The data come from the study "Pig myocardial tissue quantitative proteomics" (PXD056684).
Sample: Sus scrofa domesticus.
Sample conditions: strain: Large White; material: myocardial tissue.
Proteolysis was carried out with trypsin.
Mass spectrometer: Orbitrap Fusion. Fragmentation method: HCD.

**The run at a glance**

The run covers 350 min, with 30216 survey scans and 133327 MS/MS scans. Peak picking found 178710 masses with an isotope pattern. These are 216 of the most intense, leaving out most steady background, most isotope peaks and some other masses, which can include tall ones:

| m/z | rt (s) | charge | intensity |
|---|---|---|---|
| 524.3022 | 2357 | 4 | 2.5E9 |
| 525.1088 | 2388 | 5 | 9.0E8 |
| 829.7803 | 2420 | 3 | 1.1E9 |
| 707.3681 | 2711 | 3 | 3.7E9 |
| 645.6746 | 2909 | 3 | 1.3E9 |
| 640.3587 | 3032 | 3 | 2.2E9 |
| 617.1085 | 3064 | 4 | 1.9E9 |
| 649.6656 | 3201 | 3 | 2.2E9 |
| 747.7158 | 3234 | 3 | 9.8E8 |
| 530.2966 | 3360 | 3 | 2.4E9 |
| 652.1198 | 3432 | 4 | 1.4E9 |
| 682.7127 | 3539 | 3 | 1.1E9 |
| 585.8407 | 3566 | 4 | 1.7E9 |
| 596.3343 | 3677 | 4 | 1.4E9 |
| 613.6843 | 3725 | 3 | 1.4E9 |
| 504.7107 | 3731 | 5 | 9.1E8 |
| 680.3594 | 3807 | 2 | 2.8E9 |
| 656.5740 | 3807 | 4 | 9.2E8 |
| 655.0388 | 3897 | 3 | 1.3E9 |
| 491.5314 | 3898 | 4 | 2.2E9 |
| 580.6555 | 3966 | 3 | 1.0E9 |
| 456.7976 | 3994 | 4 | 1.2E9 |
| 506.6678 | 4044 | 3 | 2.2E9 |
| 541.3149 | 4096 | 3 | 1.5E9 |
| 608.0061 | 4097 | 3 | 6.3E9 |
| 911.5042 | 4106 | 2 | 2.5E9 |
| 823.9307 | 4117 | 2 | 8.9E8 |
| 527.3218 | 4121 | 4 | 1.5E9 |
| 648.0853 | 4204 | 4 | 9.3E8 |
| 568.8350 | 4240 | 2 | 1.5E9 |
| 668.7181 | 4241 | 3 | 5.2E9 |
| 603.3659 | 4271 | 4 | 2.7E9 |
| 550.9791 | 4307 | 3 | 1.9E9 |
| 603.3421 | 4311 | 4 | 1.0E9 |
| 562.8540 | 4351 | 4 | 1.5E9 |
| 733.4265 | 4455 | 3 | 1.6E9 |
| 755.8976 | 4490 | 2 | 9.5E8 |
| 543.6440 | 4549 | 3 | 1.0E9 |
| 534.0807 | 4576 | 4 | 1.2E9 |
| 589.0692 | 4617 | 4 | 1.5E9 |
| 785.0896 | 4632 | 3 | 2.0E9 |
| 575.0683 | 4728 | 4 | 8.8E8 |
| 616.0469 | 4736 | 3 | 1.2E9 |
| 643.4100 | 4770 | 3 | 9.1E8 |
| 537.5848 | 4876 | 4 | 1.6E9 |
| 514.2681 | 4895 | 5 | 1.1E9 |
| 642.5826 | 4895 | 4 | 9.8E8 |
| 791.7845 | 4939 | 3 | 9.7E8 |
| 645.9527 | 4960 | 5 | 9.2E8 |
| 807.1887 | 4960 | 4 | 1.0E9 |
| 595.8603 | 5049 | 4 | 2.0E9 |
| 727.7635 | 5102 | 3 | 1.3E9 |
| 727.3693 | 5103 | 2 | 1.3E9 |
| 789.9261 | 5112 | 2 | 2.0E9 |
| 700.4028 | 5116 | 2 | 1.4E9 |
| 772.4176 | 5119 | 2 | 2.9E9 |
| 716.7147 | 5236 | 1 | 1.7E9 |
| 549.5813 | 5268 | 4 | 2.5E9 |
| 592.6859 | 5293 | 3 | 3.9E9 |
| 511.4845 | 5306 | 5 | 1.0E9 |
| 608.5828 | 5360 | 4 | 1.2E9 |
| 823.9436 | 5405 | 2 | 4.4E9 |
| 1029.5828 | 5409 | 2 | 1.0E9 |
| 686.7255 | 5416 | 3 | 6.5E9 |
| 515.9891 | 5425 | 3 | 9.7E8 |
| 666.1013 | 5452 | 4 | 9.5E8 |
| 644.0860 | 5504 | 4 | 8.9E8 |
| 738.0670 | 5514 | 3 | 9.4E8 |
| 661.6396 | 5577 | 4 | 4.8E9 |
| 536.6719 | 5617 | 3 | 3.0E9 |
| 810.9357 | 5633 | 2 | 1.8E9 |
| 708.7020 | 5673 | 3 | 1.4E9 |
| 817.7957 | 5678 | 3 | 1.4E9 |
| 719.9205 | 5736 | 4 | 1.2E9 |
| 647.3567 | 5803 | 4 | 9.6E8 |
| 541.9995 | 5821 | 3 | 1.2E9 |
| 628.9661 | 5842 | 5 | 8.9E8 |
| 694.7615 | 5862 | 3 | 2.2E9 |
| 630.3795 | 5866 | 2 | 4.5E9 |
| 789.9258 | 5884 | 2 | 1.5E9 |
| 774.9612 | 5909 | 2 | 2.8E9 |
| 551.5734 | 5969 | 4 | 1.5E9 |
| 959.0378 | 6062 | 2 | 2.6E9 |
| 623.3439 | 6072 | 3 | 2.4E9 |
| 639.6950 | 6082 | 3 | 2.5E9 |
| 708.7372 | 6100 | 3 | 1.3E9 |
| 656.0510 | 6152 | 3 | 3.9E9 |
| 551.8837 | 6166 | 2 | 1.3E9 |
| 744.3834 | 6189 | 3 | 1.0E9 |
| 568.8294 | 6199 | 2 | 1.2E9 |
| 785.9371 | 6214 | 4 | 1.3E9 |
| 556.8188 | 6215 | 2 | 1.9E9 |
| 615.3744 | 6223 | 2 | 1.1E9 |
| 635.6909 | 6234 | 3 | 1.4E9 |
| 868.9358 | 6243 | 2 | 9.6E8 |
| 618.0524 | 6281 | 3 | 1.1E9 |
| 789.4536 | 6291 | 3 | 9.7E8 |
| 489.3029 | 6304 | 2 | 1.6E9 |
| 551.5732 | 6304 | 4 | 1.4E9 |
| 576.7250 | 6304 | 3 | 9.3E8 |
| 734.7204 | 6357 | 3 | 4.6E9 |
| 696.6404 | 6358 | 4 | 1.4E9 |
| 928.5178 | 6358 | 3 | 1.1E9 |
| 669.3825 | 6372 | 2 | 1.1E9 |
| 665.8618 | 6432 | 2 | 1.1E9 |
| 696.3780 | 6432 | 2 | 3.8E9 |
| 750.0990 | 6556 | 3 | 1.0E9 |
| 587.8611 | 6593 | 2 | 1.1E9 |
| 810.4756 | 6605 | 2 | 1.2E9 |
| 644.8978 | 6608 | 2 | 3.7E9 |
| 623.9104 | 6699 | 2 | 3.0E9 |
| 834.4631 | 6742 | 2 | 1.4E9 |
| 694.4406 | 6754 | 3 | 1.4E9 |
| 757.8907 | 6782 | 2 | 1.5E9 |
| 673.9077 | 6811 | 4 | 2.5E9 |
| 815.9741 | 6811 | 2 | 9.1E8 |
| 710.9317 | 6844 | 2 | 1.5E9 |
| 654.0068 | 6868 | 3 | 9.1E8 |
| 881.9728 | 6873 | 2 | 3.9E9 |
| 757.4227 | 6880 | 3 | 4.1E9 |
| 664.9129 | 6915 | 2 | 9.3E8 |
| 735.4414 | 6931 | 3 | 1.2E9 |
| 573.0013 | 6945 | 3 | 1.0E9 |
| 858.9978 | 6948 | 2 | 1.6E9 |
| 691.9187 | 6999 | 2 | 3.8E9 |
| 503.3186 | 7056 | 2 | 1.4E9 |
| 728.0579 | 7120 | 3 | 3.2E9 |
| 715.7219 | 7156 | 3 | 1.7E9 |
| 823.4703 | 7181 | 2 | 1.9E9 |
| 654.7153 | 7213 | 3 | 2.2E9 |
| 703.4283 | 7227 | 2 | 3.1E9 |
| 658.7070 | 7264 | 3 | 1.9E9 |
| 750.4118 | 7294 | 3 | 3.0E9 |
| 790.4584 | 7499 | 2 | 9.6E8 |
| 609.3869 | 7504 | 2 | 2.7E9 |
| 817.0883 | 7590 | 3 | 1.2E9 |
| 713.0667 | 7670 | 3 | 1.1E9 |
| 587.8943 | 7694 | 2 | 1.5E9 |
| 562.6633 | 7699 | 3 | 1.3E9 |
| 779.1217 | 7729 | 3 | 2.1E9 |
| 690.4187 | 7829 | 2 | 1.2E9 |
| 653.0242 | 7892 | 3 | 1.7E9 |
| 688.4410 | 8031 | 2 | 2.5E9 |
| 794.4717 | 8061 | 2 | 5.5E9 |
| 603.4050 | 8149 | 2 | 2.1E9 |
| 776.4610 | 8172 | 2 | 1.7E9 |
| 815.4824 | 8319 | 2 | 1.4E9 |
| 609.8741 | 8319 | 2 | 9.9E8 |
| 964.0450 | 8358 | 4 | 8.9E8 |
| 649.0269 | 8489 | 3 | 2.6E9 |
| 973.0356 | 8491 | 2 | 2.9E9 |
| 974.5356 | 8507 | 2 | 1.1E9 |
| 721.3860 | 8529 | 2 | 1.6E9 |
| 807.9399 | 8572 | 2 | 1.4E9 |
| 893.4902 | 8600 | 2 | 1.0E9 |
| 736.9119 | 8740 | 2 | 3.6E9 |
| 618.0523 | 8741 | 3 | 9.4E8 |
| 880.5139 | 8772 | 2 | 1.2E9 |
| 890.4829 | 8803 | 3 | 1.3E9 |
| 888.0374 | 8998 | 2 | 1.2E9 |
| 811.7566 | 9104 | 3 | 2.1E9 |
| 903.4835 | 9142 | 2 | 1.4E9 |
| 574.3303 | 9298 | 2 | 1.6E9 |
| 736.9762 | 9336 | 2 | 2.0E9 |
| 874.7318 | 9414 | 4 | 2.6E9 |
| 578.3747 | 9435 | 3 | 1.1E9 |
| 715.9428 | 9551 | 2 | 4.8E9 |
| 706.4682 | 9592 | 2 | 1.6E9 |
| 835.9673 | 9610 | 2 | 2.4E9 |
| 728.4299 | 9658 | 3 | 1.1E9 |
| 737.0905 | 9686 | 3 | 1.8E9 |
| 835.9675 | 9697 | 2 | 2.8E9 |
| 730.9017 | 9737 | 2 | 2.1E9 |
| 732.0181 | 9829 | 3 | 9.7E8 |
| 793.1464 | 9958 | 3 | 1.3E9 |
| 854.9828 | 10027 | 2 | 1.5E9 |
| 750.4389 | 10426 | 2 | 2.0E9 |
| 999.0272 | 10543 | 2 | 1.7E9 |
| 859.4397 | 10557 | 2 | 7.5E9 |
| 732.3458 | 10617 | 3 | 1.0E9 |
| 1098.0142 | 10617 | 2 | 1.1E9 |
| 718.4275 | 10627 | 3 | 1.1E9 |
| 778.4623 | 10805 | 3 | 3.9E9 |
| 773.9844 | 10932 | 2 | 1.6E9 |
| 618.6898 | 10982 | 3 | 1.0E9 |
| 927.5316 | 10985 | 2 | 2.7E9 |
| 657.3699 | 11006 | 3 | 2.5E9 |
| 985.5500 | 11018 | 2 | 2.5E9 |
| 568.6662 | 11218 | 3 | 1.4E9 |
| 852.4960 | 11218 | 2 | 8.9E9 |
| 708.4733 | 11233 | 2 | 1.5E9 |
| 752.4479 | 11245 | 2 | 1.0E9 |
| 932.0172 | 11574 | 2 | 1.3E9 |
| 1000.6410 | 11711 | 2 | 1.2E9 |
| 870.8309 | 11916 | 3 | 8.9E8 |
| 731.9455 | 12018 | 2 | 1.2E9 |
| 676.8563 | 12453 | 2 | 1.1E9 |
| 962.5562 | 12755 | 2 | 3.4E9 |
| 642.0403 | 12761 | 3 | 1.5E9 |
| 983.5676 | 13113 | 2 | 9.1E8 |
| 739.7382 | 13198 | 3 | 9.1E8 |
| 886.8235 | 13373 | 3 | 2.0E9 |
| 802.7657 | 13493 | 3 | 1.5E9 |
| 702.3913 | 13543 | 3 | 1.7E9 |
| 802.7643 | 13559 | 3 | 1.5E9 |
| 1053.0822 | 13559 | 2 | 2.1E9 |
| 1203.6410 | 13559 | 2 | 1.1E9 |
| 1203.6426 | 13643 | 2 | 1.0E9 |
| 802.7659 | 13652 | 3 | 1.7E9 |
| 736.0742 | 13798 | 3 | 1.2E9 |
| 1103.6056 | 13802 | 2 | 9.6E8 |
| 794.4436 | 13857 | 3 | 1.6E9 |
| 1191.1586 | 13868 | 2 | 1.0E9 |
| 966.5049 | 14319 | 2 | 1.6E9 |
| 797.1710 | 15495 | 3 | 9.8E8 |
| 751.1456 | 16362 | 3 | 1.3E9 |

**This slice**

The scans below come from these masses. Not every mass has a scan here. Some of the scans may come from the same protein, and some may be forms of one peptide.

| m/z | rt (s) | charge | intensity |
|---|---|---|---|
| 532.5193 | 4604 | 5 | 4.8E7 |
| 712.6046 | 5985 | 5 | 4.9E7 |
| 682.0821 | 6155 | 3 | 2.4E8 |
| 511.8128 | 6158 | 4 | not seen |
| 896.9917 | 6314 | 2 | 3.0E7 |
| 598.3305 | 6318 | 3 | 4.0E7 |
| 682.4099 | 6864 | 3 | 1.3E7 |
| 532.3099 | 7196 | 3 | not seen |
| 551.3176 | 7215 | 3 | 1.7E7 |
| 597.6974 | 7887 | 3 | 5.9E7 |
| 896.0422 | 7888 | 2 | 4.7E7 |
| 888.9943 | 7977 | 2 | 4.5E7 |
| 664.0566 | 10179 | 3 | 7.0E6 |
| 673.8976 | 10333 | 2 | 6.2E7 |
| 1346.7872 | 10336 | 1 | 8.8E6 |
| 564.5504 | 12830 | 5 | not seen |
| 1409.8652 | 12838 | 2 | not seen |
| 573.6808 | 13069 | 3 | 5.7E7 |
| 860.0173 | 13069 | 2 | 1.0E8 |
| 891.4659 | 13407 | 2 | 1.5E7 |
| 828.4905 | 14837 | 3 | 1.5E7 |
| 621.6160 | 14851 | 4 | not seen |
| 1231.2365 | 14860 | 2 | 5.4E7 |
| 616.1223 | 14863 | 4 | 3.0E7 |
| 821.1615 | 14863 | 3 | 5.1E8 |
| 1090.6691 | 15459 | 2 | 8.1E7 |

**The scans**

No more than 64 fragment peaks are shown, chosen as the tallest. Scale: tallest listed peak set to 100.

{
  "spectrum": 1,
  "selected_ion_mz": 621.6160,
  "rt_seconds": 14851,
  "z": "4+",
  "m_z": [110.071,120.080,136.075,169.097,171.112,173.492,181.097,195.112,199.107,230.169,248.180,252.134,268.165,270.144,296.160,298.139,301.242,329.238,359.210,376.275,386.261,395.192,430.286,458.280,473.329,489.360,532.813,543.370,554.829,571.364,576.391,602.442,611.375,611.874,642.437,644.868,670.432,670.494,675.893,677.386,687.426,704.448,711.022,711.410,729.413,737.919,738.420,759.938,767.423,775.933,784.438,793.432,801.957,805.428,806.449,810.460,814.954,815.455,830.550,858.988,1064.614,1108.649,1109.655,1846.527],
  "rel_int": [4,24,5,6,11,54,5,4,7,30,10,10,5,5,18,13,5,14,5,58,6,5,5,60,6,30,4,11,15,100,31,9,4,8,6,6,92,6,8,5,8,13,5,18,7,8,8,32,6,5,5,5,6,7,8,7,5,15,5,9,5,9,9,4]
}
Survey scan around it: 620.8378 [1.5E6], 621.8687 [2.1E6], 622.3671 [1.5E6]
Call: unknown

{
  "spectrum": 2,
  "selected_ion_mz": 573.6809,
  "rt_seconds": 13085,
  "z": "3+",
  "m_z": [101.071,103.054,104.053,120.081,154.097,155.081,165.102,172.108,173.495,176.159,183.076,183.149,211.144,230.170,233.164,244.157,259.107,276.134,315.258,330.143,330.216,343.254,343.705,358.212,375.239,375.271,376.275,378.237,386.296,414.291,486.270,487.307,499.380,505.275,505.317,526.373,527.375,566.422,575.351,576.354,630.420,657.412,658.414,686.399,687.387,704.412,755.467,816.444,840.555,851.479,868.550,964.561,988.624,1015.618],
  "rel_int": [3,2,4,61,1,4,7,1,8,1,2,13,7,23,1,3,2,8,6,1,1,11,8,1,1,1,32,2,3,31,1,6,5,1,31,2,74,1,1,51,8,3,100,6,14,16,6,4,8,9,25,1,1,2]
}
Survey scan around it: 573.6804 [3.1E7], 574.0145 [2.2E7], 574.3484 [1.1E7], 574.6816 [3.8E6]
Call: [TMT6plex]-IALMPLFQAEK[TMT6plex] [0.99]
Peak labels:
  376.275 y1 +K[TMT6plex]
  505.317 y2 +E
  576.354 y3 +A
  704.412 y4 +Q
  851.479 y5 +F
  964.561 y6 +L
  343.254 b1 +[TMT6plex]-I
  414.291 b2 +A
  527.375 b3 +L
  658.414 b4 +M
  755.467 b5 +P
  868.550 b6 +L
  1015.618 b7 +F
  487.307 y2-H2O
  244.157 y2-H2O(2+)
  686.399 y4-H2O
  687.387 y4-NH3
  343.705 y4-H2O(2+)
  315.258 a1
  386.296 a2
  499.380 a3
  630.420 a4
  840.555 a6
  183.149 int PL-CO
  211.144 int PL
  276.134 int FQ
  358.212 int PLF
  486.270 int PLFQ
  101.071 immonium Q
  104.053 immonium M
  120.081 immonium F
  230.170 cleaved tag

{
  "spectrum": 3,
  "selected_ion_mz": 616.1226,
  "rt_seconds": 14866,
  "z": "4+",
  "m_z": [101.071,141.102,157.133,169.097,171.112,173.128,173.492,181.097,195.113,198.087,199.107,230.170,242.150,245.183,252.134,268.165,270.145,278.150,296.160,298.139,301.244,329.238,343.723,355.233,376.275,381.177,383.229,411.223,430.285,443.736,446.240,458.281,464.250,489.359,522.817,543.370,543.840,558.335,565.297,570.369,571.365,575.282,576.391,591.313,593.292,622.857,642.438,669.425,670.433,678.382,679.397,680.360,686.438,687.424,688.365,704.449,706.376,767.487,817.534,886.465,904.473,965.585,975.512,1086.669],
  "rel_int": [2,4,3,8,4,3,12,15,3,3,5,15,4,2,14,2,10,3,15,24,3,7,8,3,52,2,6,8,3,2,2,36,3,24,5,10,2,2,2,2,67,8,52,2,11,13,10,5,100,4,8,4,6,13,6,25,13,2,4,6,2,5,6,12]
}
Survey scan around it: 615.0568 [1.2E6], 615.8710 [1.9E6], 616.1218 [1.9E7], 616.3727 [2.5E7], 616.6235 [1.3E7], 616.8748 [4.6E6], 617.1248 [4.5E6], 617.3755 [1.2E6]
Call: [TMT6plex]-VELVPPTPAEIPTAIQSLK[TMT6plex] [0.99]
Peak labels:
  376.275 y1 +K[TMT6plex]
  489.359 y2 +L
  245.183 y2(2+)
  576.391 y3 +S
  704.449 y4 +Q
  817.534 y5 +I
  1086.669 y8 +PTA
  543.840 y8(2+)
  329.238 b1 +[TMT6plex]-V
  458.281 b2 +E
  571.365 b3 +L
  670.433 b4 +V
  767.487 b5 +P
  965.585 b7 +PT
  686.438 y4-H2O
  687.424 y4-NH3
  343.723 y4-H2O(2+)
  301.244 a1
  430.285 a2
  543.370 a3
  642.438 a4
  141.102 int PA-CO
  169.097 int PA
  171.112 int PT-CO
  181.097 int PT-H2O
  195.113 int PP
  199.107 int PT
  242.150 int IQ
  252.134 int TPA-H2O
  270.145 int TPA
  278.150 int PPT-H2O
  296.160 int PPT
  298.139 int PAE
  383.229 int IPTA
  411.223 int PAEI
  464.250 int PPTPA
  593.292 int PPTPAE
  101.071 immonium Q
  230.170 cleaved tag

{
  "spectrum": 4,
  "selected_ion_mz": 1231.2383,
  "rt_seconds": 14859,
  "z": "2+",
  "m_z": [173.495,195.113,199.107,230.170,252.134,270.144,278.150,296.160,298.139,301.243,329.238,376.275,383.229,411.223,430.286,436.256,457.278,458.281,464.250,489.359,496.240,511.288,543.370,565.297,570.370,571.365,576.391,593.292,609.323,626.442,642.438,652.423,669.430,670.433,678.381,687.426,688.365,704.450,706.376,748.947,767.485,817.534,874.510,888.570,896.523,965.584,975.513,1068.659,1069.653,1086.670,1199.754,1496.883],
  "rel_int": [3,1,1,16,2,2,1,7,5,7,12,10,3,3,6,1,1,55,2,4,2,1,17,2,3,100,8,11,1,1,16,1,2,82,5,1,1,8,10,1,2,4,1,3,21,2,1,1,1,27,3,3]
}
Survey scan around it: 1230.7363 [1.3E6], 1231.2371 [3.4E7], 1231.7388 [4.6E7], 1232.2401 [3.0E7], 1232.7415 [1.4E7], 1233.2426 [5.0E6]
The same neutral mass as scan 3, at another charge and at about the same time. Shared peaks include that scan's b5, b7, y1, y2, y3, y4, y5 and y8.
Call: [TMT6plex]-VELVPPTPAEIPTAIQSLK[TMT6plex] [0.99]
Peak labels:
  376.275 y1 +K[TMT6plex]
  489.359 y2 +L
  576.391 y3 +S
  704.450 y4 +Q
  817.534 y5 +I
  888.570 y6 +A
  1086.670 y8 +PT
  1199.754 y9 +I
  1496.883 y12 +PAE
  748.947 y12(2+)
  896.523 y15(2+) +PPT
  329.238 b1 +[TMT6plex]-V
  458.281 b2 +E
  571.365 b3 +L
  670.433 b4 +V
  767.485 b5 +P
  965.584 b7 +PT
  687.426 y4-NH3
  1068.659 y8-H2O
  1069.653 y8-NH3
  652.423 b4-H2O
  301.243 a1
  430.286 a2
  543.370 a3
  642.438 a4
  195.113 int PP
  199.107 int PT
  252.134 int TPA-H2O
  270.144 int TPA
  278.150 int PPT-H2O
  296.160 int PPT
  298.139 int PAE
  383.229 int IPTA
  411.223 int PAEI
  464.250 int PPTPA
  496.240 int PTPAE
  511.288 int PTAIQ
  593.292 int PPTPAE
  609.323 int PTPAEI
  230.170 cleaved tag

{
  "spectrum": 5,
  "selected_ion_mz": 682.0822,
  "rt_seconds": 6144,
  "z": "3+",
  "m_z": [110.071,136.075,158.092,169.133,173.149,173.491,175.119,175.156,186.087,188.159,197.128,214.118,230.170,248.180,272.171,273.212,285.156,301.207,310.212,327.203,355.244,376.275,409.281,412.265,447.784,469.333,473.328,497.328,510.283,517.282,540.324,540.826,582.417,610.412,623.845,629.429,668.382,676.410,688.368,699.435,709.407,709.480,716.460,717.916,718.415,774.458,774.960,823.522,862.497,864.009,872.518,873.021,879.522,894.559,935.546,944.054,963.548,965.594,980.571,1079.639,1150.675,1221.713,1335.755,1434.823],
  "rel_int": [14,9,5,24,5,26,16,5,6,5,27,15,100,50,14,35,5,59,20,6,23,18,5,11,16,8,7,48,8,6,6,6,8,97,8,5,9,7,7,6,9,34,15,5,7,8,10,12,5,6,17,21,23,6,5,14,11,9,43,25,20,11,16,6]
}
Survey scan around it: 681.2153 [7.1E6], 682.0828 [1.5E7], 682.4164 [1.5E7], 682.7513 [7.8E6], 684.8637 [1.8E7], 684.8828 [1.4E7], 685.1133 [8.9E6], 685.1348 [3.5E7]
Call: [TMT6plex]-APVLVNAAVTYSK[TMT6plex]PR [0.99]
Peak labels:
  175.119 y1 +R
  272.171 y2 +P
  629.429 y3 +K[TMT6plex]
  716.460 y4 +S
  879.522 y5 +Y
  980.571 y6 +T
  1079.639 y7 +V
  540.324 y7(2+)
  1150.675 y8 +A
  1221.713 y9 +A
  1335.755 y10 +N
  668.382 y10(2+)
  1434.823 y11 +V
  717.916 y11(2+)
  774.458 y12(2+) +L
  872.518 y14(2+) +PV
  301.207 b1 +[TMT6plex]-A
  497.328 b3 +PV
  610.412 b4 +L
  709.480 b5 +V
  823.522 b6 +N
  894.559 b7 +A
  965.594 b8 +A
  158.092 y1-NH3
  699.435 y4-NH3
  862.497 y5-NH3
  963.548 y6-NH3
  709.407 y11-NH3(2+)
  864.009 y14-NH3(2+)
  273.212 a1
  469.333 a3
  582.417 a4
  676.410 prec-NH3(3+)
  169.133 int PV-CO
  186.087 int NA
  197.128 int PV
  214.118 int VN
  285.156 int VNA
  310.212 int PVL
  327.203 int LVN
  409.281 int PVLV
  136.075 immonium Y
  230.170 cleaved tag
  540.826 y7(2+) 13C
  718.415 y11(2+) 13C
  774.960 y12(2+) 13C
  873.021 y14(2+) 13C

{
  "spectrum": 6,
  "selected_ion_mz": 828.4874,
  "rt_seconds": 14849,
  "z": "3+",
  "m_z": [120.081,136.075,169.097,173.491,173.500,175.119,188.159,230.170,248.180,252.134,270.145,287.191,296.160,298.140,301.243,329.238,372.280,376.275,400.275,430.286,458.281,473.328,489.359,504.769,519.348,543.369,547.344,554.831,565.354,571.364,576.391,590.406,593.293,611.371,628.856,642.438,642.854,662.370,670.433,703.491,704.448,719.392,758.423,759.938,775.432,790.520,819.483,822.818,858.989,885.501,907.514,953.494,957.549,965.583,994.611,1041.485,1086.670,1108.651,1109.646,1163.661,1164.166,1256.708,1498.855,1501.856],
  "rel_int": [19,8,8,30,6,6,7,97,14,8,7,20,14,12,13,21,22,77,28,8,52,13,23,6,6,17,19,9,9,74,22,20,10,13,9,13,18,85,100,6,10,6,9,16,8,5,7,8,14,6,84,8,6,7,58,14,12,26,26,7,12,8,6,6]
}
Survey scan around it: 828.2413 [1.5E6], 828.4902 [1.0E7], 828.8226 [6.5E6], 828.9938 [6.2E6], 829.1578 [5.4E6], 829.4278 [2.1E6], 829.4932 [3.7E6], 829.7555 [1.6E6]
Call: unassigned

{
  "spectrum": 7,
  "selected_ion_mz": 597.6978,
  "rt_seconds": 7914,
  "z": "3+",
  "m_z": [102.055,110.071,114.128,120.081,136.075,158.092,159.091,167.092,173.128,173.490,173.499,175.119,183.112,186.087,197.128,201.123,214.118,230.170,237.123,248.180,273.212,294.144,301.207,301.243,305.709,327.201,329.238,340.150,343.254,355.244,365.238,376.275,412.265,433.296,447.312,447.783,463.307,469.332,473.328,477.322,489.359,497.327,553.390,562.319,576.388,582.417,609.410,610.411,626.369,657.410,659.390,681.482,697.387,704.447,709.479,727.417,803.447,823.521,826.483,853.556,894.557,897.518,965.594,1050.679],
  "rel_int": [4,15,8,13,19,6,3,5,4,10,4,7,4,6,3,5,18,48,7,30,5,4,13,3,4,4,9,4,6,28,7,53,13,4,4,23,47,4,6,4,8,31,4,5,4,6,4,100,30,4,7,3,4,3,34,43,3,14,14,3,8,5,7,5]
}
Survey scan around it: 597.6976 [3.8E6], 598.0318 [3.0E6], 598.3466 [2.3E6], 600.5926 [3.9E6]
Relative to scan 5, the neutral mass is about 253.15 Da lighter. Recurring here: that scan's b1, b3, b4, b5, b6, b7 and b8. Shifted by that mass: that scan's y3 to 376.275 (y1 here), y4 to 463.307 (y2 here), y5 to 626.369 (y3 here), y6 to 727.417 (y4 here), y7 to 826.483 (y5 here).
Call: [TMT6plex]-APVLVNAAVTYSK[TMT6plex] [0.99]
Peak labels:
  376.275 y1 +K[TMT6plex]
  463.307 y2 +S
  626.369 y3 +Y
  727.417 y4 +T
  826.483 y5 +V
  897.518 y6 +A
  301.207 b1 +[TMT6plex]-A
  497.327 b3 +PV
  610.411 b4 +L
  709.479 b5 +V
  823.521 b6 +N
  894.557 b7 +A
  965.594 b8 +A
  273.212 a1
  469.332 a3
  582.417 a4
  681.482 a5
  158.092 int NA-CO
  173.128 int VT-CO
  183.112 int VT-H2O
  186.087 int NA
  197.128 int PV
  201.123 int VT
  214.118 int VN
  327.201 int LVN
  136.075 immonium Y
  230.170 cleaved tag

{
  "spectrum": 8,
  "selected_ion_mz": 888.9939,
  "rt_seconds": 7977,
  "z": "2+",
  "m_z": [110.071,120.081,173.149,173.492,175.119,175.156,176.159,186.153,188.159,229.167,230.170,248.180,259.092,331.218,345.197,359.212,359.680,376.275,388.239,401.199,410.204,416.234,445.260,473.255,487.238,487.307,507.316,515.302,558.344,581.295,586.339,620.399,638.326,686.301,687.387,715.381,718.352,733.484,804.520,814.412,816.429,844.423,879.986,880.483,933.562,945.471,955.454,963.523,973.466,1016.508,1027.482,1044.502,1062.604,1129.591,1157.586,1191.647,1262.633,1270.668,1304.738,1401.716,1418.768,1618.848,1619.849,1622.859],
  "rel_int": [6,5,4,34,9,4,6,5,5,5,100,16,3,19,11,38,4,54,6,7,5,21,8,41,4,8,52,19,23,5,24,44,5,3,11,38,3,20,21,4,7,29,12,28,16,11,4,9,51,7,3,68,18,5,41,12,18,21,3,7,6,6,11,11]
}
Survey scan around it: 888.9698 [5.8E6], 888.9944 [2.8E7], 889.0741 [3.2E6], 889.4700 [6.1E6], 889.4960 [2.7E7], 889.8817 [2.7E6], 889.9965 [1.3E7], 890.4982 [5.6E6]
Call: [TMT6plex]-ENLEEEAIIMK[TMT6plex] [0.99]
Peak labels:
  376.275 y1 +K[TMT6plex]
  507.316 y2 +M
  620.399 y3 +I
  733.484 y4 +I
  804.520 y5 +A
  933.562 y6 +E
  1062.604 y7 +E
  1191.647 y8 +E
  1304.738 y9 +L
  1418.768 y10 +N
  359.212 b1 +[TMT6plex]-E
  473.255 b2 +N
  586.339 b3 +L
  715.381 b4 +E
  844.423 b5 +E
  973.466 b6 +E
  1044.502 b7 +A
  1157.586 b8 +I
  1270.668 b9 +I
  1401.716 b10 +M
  955.454 b6-H2O
  1027.482 b7-NH3
  331.218 a1
  445.260 a2
  558.344 a3
  687.387 a4
  816.429 a5
  945.471 a6
  1016.508 a7
  1129.591 a8
  879.986 prec-H2O(2+)
  880.483 prec-NH3(2+)
  259.092 int EE
  230.170 cleaved tag

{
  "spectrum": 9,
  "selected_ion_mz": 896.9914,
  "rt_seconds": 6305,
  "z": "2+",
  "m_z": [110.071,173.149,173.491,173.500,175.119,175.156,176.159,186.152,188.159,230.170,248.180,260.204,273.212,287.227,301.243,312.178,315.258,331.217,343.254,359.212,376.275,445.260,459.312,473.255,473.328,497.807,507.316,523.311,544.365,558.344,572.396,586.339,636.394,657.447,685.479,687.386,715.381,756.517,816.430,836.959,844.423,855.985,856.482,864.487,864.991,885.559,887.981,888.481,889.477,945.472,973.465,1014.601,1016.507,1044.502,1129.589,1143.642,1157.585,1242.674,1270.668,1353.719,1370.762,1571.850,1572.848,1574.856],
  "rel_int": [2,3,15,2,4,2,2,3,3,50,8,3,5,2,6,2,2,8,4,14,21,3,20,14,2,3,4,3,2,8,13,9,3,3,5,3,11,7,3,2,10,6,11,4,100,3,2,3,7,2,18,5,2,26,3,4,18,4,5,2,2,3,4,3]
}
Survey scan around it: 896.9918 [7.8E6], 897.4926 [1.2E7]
Compared with scan 8, the neutral mass is about 15.99 Da heavier. Recurring here: scan 8's b3, b4, b5, b6, b7, b8, b9 and y1. Moved by the same mass: that scan's y2 to 523.311, y3 to 636.394.
Call: [TMT6plex]-ENLEEEAIIM[Oxidation]K[TMT6plex] [0.99]
Peak labels:
  376.275 y1 +K[TMT6plex]
  523.311 y2 +M[Oxidation]
  636.394 y3 +I
  359.212 b1 +[TMT6plex]-E
  473.255 b2 +N
  586.339 b3 +L
  715.381 b4 +E
  844.423 b5 +E
  973.465 b6 +E
  1044.502 b7 +A
  1157.585 b8 +I
  1270.668 b9 +I
  459.312 y2-CH4SO
  572.396 y3-CH4SO
  685.479 y4-CH4SO
  756.517 y5-CH4SO
  885.559 y6-CH4SO
  1014.601 y7-CH4SO
  1143.642 y8-CH4SO
  1370.762 y10-CH4SO
  331.217 a1
  445.260 a2
  558.344 a3
  687.386 a4
  816.430 a5
  945.472 a6
  1016.507 a7
  1129.589 a8
  1242.674 a9
  864.991 prec-CH4SO(2+)
  887.981 prec-H2O(2+)
  888.481 prec-NH3(2+)
  230.170 cleaved tag

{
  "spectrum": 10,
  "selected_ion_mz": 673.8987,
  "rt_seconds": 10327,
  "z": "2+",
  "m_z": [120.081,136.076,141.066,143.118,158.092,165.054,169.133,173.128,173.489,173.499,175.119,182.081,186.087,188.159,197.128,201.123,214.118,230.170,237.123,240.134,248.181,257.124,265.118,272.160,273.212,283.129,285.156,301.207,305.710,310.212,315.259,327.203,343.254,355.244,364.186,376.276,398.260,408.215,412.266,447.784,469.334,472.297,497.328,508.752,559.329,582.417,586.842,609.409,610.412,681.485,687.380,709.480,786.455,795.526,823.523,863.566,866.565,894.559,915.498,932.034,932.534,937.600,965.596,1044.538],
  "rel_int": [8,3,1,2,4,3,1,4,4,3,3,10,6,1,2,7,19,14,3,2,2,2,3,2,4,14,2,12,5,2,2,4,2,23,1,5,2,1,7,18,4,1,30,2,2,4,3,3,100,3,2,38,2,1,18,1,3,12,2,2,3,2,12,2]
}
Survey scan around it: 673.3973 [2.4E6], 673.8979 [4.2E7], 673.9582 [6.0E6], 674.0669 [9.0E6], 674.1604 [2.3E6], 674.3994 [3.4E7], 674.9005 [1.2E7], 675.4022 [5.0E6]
Compared with scan 7, this peptide measures about 444.29 Da lighter. Shared peaks include scan 7's b1, b3, b4, b5, b6, b7 and b8. Shifted by that mass: scan 7's y3 to 182.081 (y1 here), y4 to 283.129 (y2 here).
Call: [TMT6plex]-APVLVNAAVTY [0.99]
Peak labels:
  182.081 y1 +Y
  283.129 y2 +T
  301.207 b1 +[TMT6plex]-A
  398.260 b2 +P
  497.328 b3 +V
  610.412 b4 +L
  709.480 b5 +V
  823.523 b6 +N
  894.559 b7 +A
  965.596 b8 +A
  265.118 y2-H2O
  364.186 y3-H2O
  273.212 a1
  469.334 a3
  582.417 a4
  681.485 a5
  795.526 a6
  866.565 a7
  937.600 a8
  158.092 int NA-CO
  169.133 int PV-CO
  173.128 int VT-CO
  186.087 int NA
  197.128 int PV
  201.123 int VT
  214.118 int VN
  257.124 int NAA
  272.160 int AVT
  285.156 int VNA
  310.212 int PVL
  327.203 int LVN
  136.076 immonium Y
  230.170 cleaved tag

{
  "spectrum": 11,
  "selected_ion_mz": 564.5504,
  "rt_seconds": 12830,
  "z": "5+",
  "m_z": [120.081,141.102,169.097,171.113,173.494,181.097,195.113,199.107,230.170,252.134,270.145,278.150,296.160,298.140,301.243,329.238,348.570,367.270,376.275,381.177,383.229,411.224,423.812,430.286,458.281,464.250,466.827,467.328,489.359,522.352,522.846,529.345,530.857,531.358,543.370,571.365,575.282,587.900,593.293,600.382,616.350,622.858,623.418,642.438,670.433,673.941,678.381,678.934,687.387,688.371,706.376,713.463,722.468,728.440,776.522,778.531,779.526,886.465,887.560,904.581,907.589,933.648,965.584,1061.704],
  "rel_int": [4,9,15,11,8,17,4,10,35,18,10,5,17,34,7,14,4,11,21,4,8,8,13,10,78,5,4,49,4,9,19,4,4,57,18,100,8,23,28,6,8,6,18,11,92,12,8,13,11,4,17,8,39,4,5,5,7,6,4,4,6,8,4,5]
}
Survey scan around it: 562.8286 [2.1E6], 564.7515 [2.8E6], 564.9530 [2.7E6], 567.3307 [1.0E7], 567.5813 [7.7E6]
Compared with scan 4, the neutral mass is about 357.25 Da heavier. Recurring here: scan 4's b1, b2, b3, b4, b7 and y1. Moved by the same mass: scan 4's y3 to 933.648 (y4 here), y4 to 1061.704 (y5 here).
Call: [TMT6plex]-VELVPPTPAEIPTAIQSLK[TMT6plex]K[TMT6plex] [0.99]
Peak labels:
  376.275 y1 +K[TMT6plex]
  367.270 y2(2+) +K[TMT6plex]
  423.812 y3(2+) +L
  933.648 y4 +S
  467.328 y4(2+)
  1061.704 y5 +Q
  531.358 y5(2+)
  587.900 y6(2+) +I
  623.418 y7(2+) +A
  673.941 y8(2+) +T
  722.468 y9(2+) +P
  329.238 b1 +[TMT6plex]-V
  458.281 b2 +E
  571.365 b3 +L
  670.433 b4 +V
  965.584 b7 +PPT
  522.352 y5-H2O(2+)
  522.846 y5-NH3(2+)
  713.463 y9-H2O(2+)
  301.243 a1
  430.286 a2
  543.370 a3
  642.438 a4
  141.102 int PA-CO
  169.097 int PA
  171.113 int PT-CO
  181.097 int PT-H2O
  195.113 int PP
  199.107 int PT
  252.134 int TPA-H2O
  270.145 int TPA
  278.150 int PPT-H2O
  296.160 int PPT
  298.140 int PAE
  383.229 int IPTA
  411.224 int PAEI
  464.250 int PPTPA
  593.293 int PPTPAE
  230.170 cleaved tag

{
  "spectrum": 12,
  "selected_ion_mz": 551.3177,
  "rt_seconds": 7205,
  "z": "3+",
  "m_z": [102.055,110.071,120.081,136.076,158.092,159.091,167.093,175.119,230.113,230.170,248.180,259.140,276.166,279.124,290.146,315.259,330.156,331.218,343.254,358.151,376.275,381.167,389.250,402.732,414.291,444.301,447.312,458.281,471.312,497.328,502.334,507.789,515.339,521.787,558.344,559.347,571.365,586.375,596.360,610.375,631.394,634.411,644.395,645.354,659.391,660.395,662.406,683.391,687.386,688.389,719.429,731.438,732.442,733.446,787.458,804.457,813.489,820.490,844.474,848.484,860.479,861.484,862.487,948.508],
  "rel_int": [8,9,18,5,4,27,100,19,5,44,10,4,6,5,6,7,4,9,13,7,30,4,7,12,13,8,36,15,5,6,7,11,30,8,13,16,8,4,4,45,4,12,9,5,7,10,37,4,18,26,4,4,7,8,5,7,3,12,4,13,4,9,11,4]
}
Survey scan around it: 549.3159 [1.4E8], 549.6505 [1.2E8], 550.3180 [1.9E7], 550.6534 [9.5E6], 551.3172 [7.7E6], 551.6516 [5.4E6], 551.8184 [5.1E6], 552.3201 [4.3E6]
Call: [TMT6plex]-LATFWH[Carbamidomethyl]YAK[TMT6plex] [0.90]
Peak labels:
  376.275 y1 +K[TMT6plex]
  447.312 y2 +A
  610.375 y3 +Y
  804.457 y4 +H[Carbamidomethyl]
  402.732 y4(2+)
  343.254 b1 +[TMT6plex]-L
  414.291 b2 +A
  515.339 b3 +T
  662.406 b4 +F
  848.484 b5 +W
  521.787 b6(2+) +H[Carbamidomethyl]
  497.328 b3-H2O
  644.395 b4-H2O
  315.259 a1
  634.411 a4
  820.490 a5
  110.071 immonium H
  120.081 immonium F
  136.076 immonium Y
  159.091 immonium W
  230.170 cleaved tag

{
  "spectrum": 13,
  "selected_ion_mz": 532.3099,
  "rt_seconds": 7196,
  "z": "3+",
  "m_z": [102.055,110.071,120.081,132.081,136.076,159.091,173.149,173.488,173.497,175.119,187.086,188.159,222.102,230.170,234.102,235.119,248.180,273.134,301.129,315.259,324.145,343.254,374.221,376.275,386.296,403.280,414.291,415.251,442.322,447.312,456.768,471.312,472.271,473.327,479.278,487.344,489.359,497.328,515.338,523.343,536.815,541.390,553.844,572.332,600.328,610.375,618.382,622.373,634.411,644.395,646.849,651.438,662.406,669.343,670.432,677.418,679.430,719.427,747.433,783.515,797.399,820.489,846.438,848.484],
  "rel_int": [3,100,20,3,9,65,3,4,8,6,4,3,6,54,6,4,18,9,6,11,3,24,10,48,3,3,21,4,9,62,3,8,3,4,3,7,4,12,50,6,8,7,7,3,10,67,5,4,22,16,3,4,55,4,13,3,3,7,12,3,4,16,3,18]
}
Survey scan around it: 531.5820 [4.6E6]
Against scan 12, the neutral mass is about 57.02 Da lighter. Recurring here: scan 12's b1, b2, b3, b4, b5, y1, y2 and y3. Shifted by that mass, divided by the ion's charge: that scan's y4 to 747.433, y4(2+) to 374.221.
Call: [TMT6plex]-LATFWHYAK[TMT6plex] [0.99]
Peak labels:
  376.275 y1 +K[TMT6plex]
  447.312 y2 +A
  610.375 y3 +Y
  747.433 y4 +H
  374.221 y4(2+)
  343.254 b1 +[TMT6plex]-L
  414.291 b2 +A
  515.338 b3 +T
  662.406 b4 +F
  848.484 b5 +W
  497.328 b3-H2O
  644.395 b4-H2O
  315.259 a1
  386.296 a2
  487.344 a3
  634.411 a4
  820.489 a5
  273.134 int HY-CO
  301.129 int HY
  324.145 int WH
  110.071 immonium H
  120.081 immonium F
  136.076 immonium Y
  159.091 immonium W
  230.170 cleaved tag

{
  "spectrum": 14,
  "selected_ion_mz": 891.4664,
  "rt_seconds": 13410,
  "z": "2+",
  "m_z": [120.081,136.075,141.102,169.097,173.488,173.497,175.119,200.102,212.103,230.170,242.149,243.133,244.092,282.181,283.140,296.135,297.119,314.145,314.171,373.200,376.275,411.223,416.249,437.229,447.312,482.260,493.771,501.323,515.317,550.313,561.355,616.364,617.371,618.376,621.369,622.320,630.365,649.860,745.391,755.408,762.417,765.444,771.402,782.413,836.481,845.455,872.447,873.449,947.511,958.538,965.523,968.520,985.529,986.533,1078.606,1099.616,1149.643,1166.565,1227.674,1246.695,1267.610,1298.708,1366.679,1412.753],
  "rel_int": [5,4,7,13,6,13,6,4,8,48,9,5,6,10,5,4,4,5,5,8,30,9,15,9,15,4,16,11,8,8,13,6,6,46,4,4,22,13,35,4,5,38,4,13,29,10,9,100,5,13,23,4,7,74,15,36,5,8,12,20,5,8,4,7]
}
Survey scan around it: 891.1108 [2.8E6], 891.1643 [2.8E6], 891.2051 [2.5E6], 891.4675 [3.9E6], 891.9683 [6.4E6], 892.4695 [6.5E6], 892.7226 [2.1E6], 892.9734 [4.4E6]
Call: [TMT6plex]-WVTPMMGELYGLR [0.90]
Peak labels:
  175.119 y1 +R
  621.369 y5
  1166.565 y10
  1267.610 y11 +T
  1366.679 y12 +V
  416.249 b1 +[TMT6plex]-W
  515.317 b2 +V
  616.364 b3 +T
  136.075 immonium Y
  230.170 cleaved tag

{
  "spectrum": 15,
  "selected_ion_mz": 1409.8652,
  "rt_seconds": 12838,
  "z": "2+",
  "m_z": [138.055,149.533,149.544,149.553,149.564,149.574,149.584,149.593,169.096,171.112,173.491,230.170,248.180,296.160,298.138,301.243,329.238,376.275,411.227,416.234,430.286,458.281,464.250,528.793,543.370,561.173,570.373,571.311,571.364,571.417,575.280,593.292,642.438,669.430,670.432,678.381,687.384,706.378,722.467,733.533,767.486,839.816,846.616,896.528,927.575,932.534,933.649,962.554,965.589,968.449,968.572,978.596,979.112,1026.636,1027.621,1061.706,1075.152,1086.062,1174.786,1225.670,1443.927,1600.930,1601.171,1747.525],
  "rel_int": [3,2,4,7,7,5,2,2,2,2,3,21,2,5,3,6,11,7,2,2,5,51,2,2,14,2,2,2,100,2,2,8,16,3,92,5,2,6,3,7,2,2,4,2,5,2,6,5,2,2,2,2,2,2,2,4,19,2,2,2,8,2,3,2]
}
The same neutral mass as scan 11, in a different charge state and at about the same time. Shared peaks include that scan's b1, b2, b3, b4, b7, y1, y4 and y5.
Call: [TMT6plex]-VELVPPTPAEIPTAIQSLK[TMT6plex]K[TMT6plex] [0.99]
Peak labels:
  376.275 y1 +K[TMT6plex]
  733.533 y2 +K[TMT6plex]
  846.616 y3 +L
  933.649 y4 +S
  1061.706 y5 +Q
  1174.786 y6 +I
  1443.927 y9 +PTA
  927.575 y13(2+)
  1075.152 y16(2+) +PPT
  329.238 b1 +[TMT6plex]-V
  458.281 b2 +E
  571.364 b3 +L
  670.432 b4 +V
  767.486 b5 +P
  965.589 b7 +PT
  301.243 a1
  430.286 a2
  543.370 a3
  642.438 a4
  169.096 int PA
  296.160 int PPT
  298.138 int PAE
  464.250 int PPTPA
  593.292 int PPTPAE
  230.170 cleaved tag

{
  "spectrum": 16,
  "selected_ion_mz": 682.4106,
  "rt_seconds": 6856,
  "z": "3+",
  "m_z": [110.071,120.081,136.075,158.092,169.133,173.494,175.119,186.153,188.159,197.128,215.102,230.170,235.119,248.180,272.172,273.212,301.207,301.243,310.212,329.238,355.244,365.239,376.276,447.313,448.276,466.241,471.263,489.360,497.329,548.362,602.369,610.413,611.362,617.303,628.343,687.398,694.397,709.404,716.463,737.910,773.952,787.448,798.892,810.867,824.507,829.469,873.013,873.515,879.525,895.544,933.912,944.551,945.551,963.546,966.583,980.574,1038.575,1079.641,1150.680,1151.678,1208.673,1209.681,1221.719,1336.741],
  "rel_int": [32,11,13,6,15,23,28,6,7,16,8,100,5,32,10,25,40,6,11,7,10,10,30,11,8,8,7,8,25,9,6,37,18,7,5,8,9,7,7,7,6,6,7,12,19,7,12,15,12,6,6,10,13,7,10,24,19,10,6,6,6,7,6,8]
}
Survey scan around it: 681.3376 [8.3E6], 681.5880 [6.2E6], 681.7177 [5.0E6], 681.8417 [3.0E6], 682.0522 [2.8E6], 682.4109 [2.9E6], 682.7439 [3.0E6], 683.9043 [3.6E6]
Against scan 5, the neutral mass is about 0.99 Da heavier. Shared peaks include scan 5's y1, y2, y4, y5, y6, y7, y8 and y9. Shifted by that mass, divided by the ion's charge: scan 5's b6 to 824.507, b7 to 895.544, b8 to 966.583, y10 to 1336.741, y14(2+) to 873.013.
Call: [TMT6plex]-APVLVN[Deamidated]AAVTYSK[TMT6plex]PR [0.99]
Peak labels:
  175.119 y1 +R
  272.172 y2 +P
  716.463 y4 +SK[TMT6plex]
  879.525 y5 +Y
  980.574 y6 +T
  1079.641 y7 +V
  1150.680 y8 +A
  1221.719 y9 +A
  611.362 y9(2+)
  1336.741 y10 +N[Deamidated]
  873.013 y14(2+)
  301.207 b1 +[TMT6plex]-A
  497.329 b3 +PV
  610.413 b4 +L
  824.507 b6 +VN[Deamidated]
  895.544 b7 +A
  966.583 b8 +A
  158.092 y1-NH3
  963.546 y6-NH3
  709.404 y11-H2O(2+)
  273.212 a1
  310.212 int PVL
  136.075 immonium Y
  230.170 cleaved tag
  873.515 y14(2+) 13C
  1151.678 y8 13C

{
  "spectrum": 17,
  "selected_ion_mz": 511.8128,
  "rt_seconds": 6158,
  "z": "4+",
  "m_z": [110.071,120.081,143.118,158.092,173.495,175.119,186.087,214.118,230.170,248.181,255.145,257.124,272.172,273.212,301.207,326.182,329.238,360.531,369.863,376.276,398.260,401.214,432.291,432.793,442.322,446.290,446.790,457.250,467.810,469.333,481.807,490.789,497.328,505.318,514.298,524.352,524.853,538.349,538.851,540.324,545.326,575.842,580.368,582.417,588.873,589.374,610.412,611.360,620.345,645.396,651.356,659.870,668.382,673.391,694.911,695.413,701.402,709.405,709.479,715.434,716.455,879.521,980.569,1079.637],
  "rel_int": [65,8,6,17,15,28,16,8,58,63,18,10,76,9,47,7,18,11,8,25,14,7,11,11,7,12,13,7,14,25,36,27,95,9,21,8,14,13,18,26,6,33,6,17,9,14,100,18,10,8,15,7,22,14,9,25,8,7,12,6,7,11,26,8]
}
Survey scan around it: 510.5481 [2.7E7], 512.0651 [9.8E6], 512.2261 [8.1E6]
The same neutral mass as scan 5, at another charge and at about the same time. Shared peaks include that scan's y1, y2, y4, y5, y6, y7, y7(2+) and y10(2+).
Call: [TMT6plex]-APVLVNAAVTYSK[TMT6plex]PR [0.99]
Peak labels:
  175.119 y1 +R
  272.172 y2 +P
  716.455 y4 +SK[TMT6plex]
  879.521 y5 +Y
  980.569 y6 +T
  490.789 y6(2+)
  1079.637 y7 +V
  540.324 y7(2+)
  575.842 y8(2+) +A
  611.360 y9(2+) +A
  668.382 y10(2+) +N
  301.207 b1 +[TMT6plex]-A
  398.260 b2 +P
  497.328 b3 +V
  610.412 b4 +L
  709.479 b5 +V
  158.092 y1-NH3
  255.145 y2-NH3
  659.870 y10-NH3(2+)
  709.405 y11-NH3(2+)
  273.212 a1
  469.333 a3
  582.417 a4
  186.087 int NA
  214.118 int VN
  257.124 int NAA
  230.170 cleaved tag

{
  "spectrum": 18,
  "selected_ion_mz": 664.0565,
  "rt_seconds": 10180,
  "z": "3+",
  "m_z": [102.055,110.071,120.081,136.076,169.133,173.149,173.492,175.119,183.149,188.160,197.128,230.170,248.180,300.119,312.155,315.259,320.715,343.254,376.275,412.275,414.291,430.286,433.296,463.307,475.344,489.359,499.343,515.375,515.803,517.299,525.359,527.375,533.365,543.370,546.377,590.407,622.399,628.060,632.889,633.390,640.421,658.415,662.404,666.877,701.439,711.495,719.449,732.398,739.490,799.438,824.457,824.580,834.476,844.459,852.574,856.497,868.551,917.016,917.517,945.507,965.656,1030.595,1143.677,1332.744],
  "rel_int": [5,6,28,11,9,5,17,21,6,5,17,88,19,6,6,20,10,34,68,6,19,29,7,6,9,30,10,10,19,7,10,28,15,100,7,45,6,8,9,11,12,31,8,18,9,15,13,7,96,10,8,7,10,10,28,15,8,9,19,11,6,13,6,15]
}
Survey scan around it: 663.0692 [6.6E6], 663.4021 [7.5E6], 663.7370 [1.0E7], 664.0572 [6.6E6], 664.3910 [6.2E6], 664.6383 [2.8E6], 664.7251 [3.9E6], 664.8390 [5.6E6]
Relative to scan 2, this peptide measures about 271.13 Da heavier. Shared peaks include that scan's b1, b2, b3, b4 and b6.
Call: [TMT6plex]-IALMPLFQAEK[TMT6plex]DR [0.99]
Peak labels:
  175.119 y1 +R
  1332.744 y9
  666.877 y9(2+)
  732.398 y10(2+) +M
  824.457 y12(2+) +AL
  343.254 b1 +[TMT6plex]-I
  414.291 b2 +A
  527.375 b3 +L
  658.415 b4 +M
  868.551 b6 +PL
  1143.677 b8 +FQ
  315.259 a1
  102.055 immonium E
  120.081 immonium F
  230.170 cleaved tag

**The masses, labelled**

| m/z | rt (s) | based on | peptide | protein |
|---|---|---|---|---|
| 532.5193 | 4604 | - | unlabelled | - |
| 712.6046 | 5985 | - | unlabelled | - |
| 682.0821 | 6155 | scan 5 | [TMT6plex]-APVLVNAAVTYSK[TMT6plex]PR | ATP5MG |
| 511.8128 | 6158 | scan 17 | [TMT6plex]-APVLVNAAVTYSK[TMT6plex]PR | ATP5MG |
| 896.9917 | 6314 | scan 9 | [TMT6plex]-ENLEEEAIIM[Oxidation]K[TMT6plex] | NADH dehydrogenase [ubiquinone] 1 alpha subcomplex subunit 13 (A0A4X1U4M8) |
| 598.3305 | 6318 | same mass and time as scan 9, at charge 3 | [TMT6plex]-ENLEEEAIIM[Oxidation]K[TMT6plex] | NADH dehydrogenase [ubiquinone] 1 alpha subcomplex subunit 13 (A0A4X1U4M8) |
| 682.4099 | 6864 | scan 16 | [TMT6plex]-APVLVN[Deamidated]AAVTYSK[TMT6plex]PR | ATP5MG |
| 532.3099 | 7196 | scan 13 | [TMT6plex]-LATFWHYAK[TMT6plex] | ATP5MG |
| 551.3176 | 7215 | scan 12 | [TMT6plex]-LATFWH[Carbamidomethyl]YAK[TMT6plex] | ATP5MG |
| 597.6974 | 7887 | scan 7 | [TMT6plex]-APVLVNAAVTYSK[TMT6plex] | ATP5MG |
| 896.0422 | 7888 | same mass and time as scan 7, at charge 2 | [TMT6plex]-APVLVNAAVTYSK[TMT6plex] | ATP5MG |
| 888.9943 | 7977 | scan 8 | [TMT6plex]-ENLEEEAIIMK[TMT6plex] | NADH dehydrogenase [ubiquinone] 1 alpha subcomplex subunit 13 (A0A4X1U4M8) |
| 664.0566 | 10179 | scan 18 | [TMT6plex]-IALMPLFQAEK[TMT6plex]DR | NADH dehydrogenase [ubiquinone] 1 alpha subcomplex subunit 13 (A0A4X1U4M8) |
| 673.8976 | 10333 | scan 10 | [TMT6plex]-APVLVNAAVTY | ATP5MG |
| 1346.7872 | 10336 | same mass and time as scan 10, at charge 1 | [TMT6plex]-APVLVNAAVTY | ATP5MG |
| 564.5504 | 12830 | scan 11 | [TMT6plex]-VELVPPTPAEIPTAIQSLK[TMT6plex]K[TMT6plex] | ATP5MG |
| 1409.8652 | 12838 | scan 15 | [TMT6plex]-VELVPPTPAEIPTAIQSLK[TMT6plex]K[TMT6plex] | ATP5MG |
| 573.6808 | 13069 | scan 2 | [TMT6plex]-IALMPLFQAEK[TMT6plex] | NADH dehydrogenase [ubiquinone] 1 alpha subcomplex subunit 13 (A0A4X1U4M8) |
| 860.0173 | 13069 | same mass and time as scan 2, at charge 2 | [TMT6plex]-IALMPLFQAEK[TMT6plex] | NADH dehydrogenase [ubiquinone] 1 alpha subcomplex subunit 13 (A0A4X1U4M8) |
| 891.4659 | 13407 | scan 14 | [TMT6plex]-WVTPMMGELYGLR | NADH dehydrogenase [ubiquinone] 1 alpha subcomplex subunit 13 (A0A4X1U4M8) |
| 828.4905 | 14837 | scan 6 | unlabelled | - |
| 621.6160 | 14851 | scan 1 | unlabelled | - |
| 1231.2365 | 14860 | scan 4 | [TMT6plex]-VELVPPTPAEIPTAIQSLK[TMT6plex] | ATP5MG |
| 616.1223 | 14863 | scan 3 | [TMT6plex]-VELVPPTPAEIPTAIQSLK[TMT6plex] | ATP5MG |
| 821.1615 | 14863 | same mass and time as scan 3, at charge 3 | [TMT6plex]-VELVPPTPAEIPTAIQSLK[TMT6plex] | ATP5MG |
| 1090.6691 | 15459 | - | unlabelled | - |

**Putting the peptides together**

- Scans 2, 8, 9, 14 and 18: 4 peptides of NADH dehydrogenase [ubiquinone] 1 alpha subcomplex subunit 13 (A0A4X1U4M8). These scans cover residues 84-96, 104-114 and 131-143 of its 159 residues.
- Scans 3, 4, 5, 7, 10, 11, 12, 13, 15, 16 and 17: 6 peptides of ATP synthase F(0) complex subunit g, mitochondrial (ATP5MG, A0A287A725). These scans cover residues 12-55 of its 108 residues.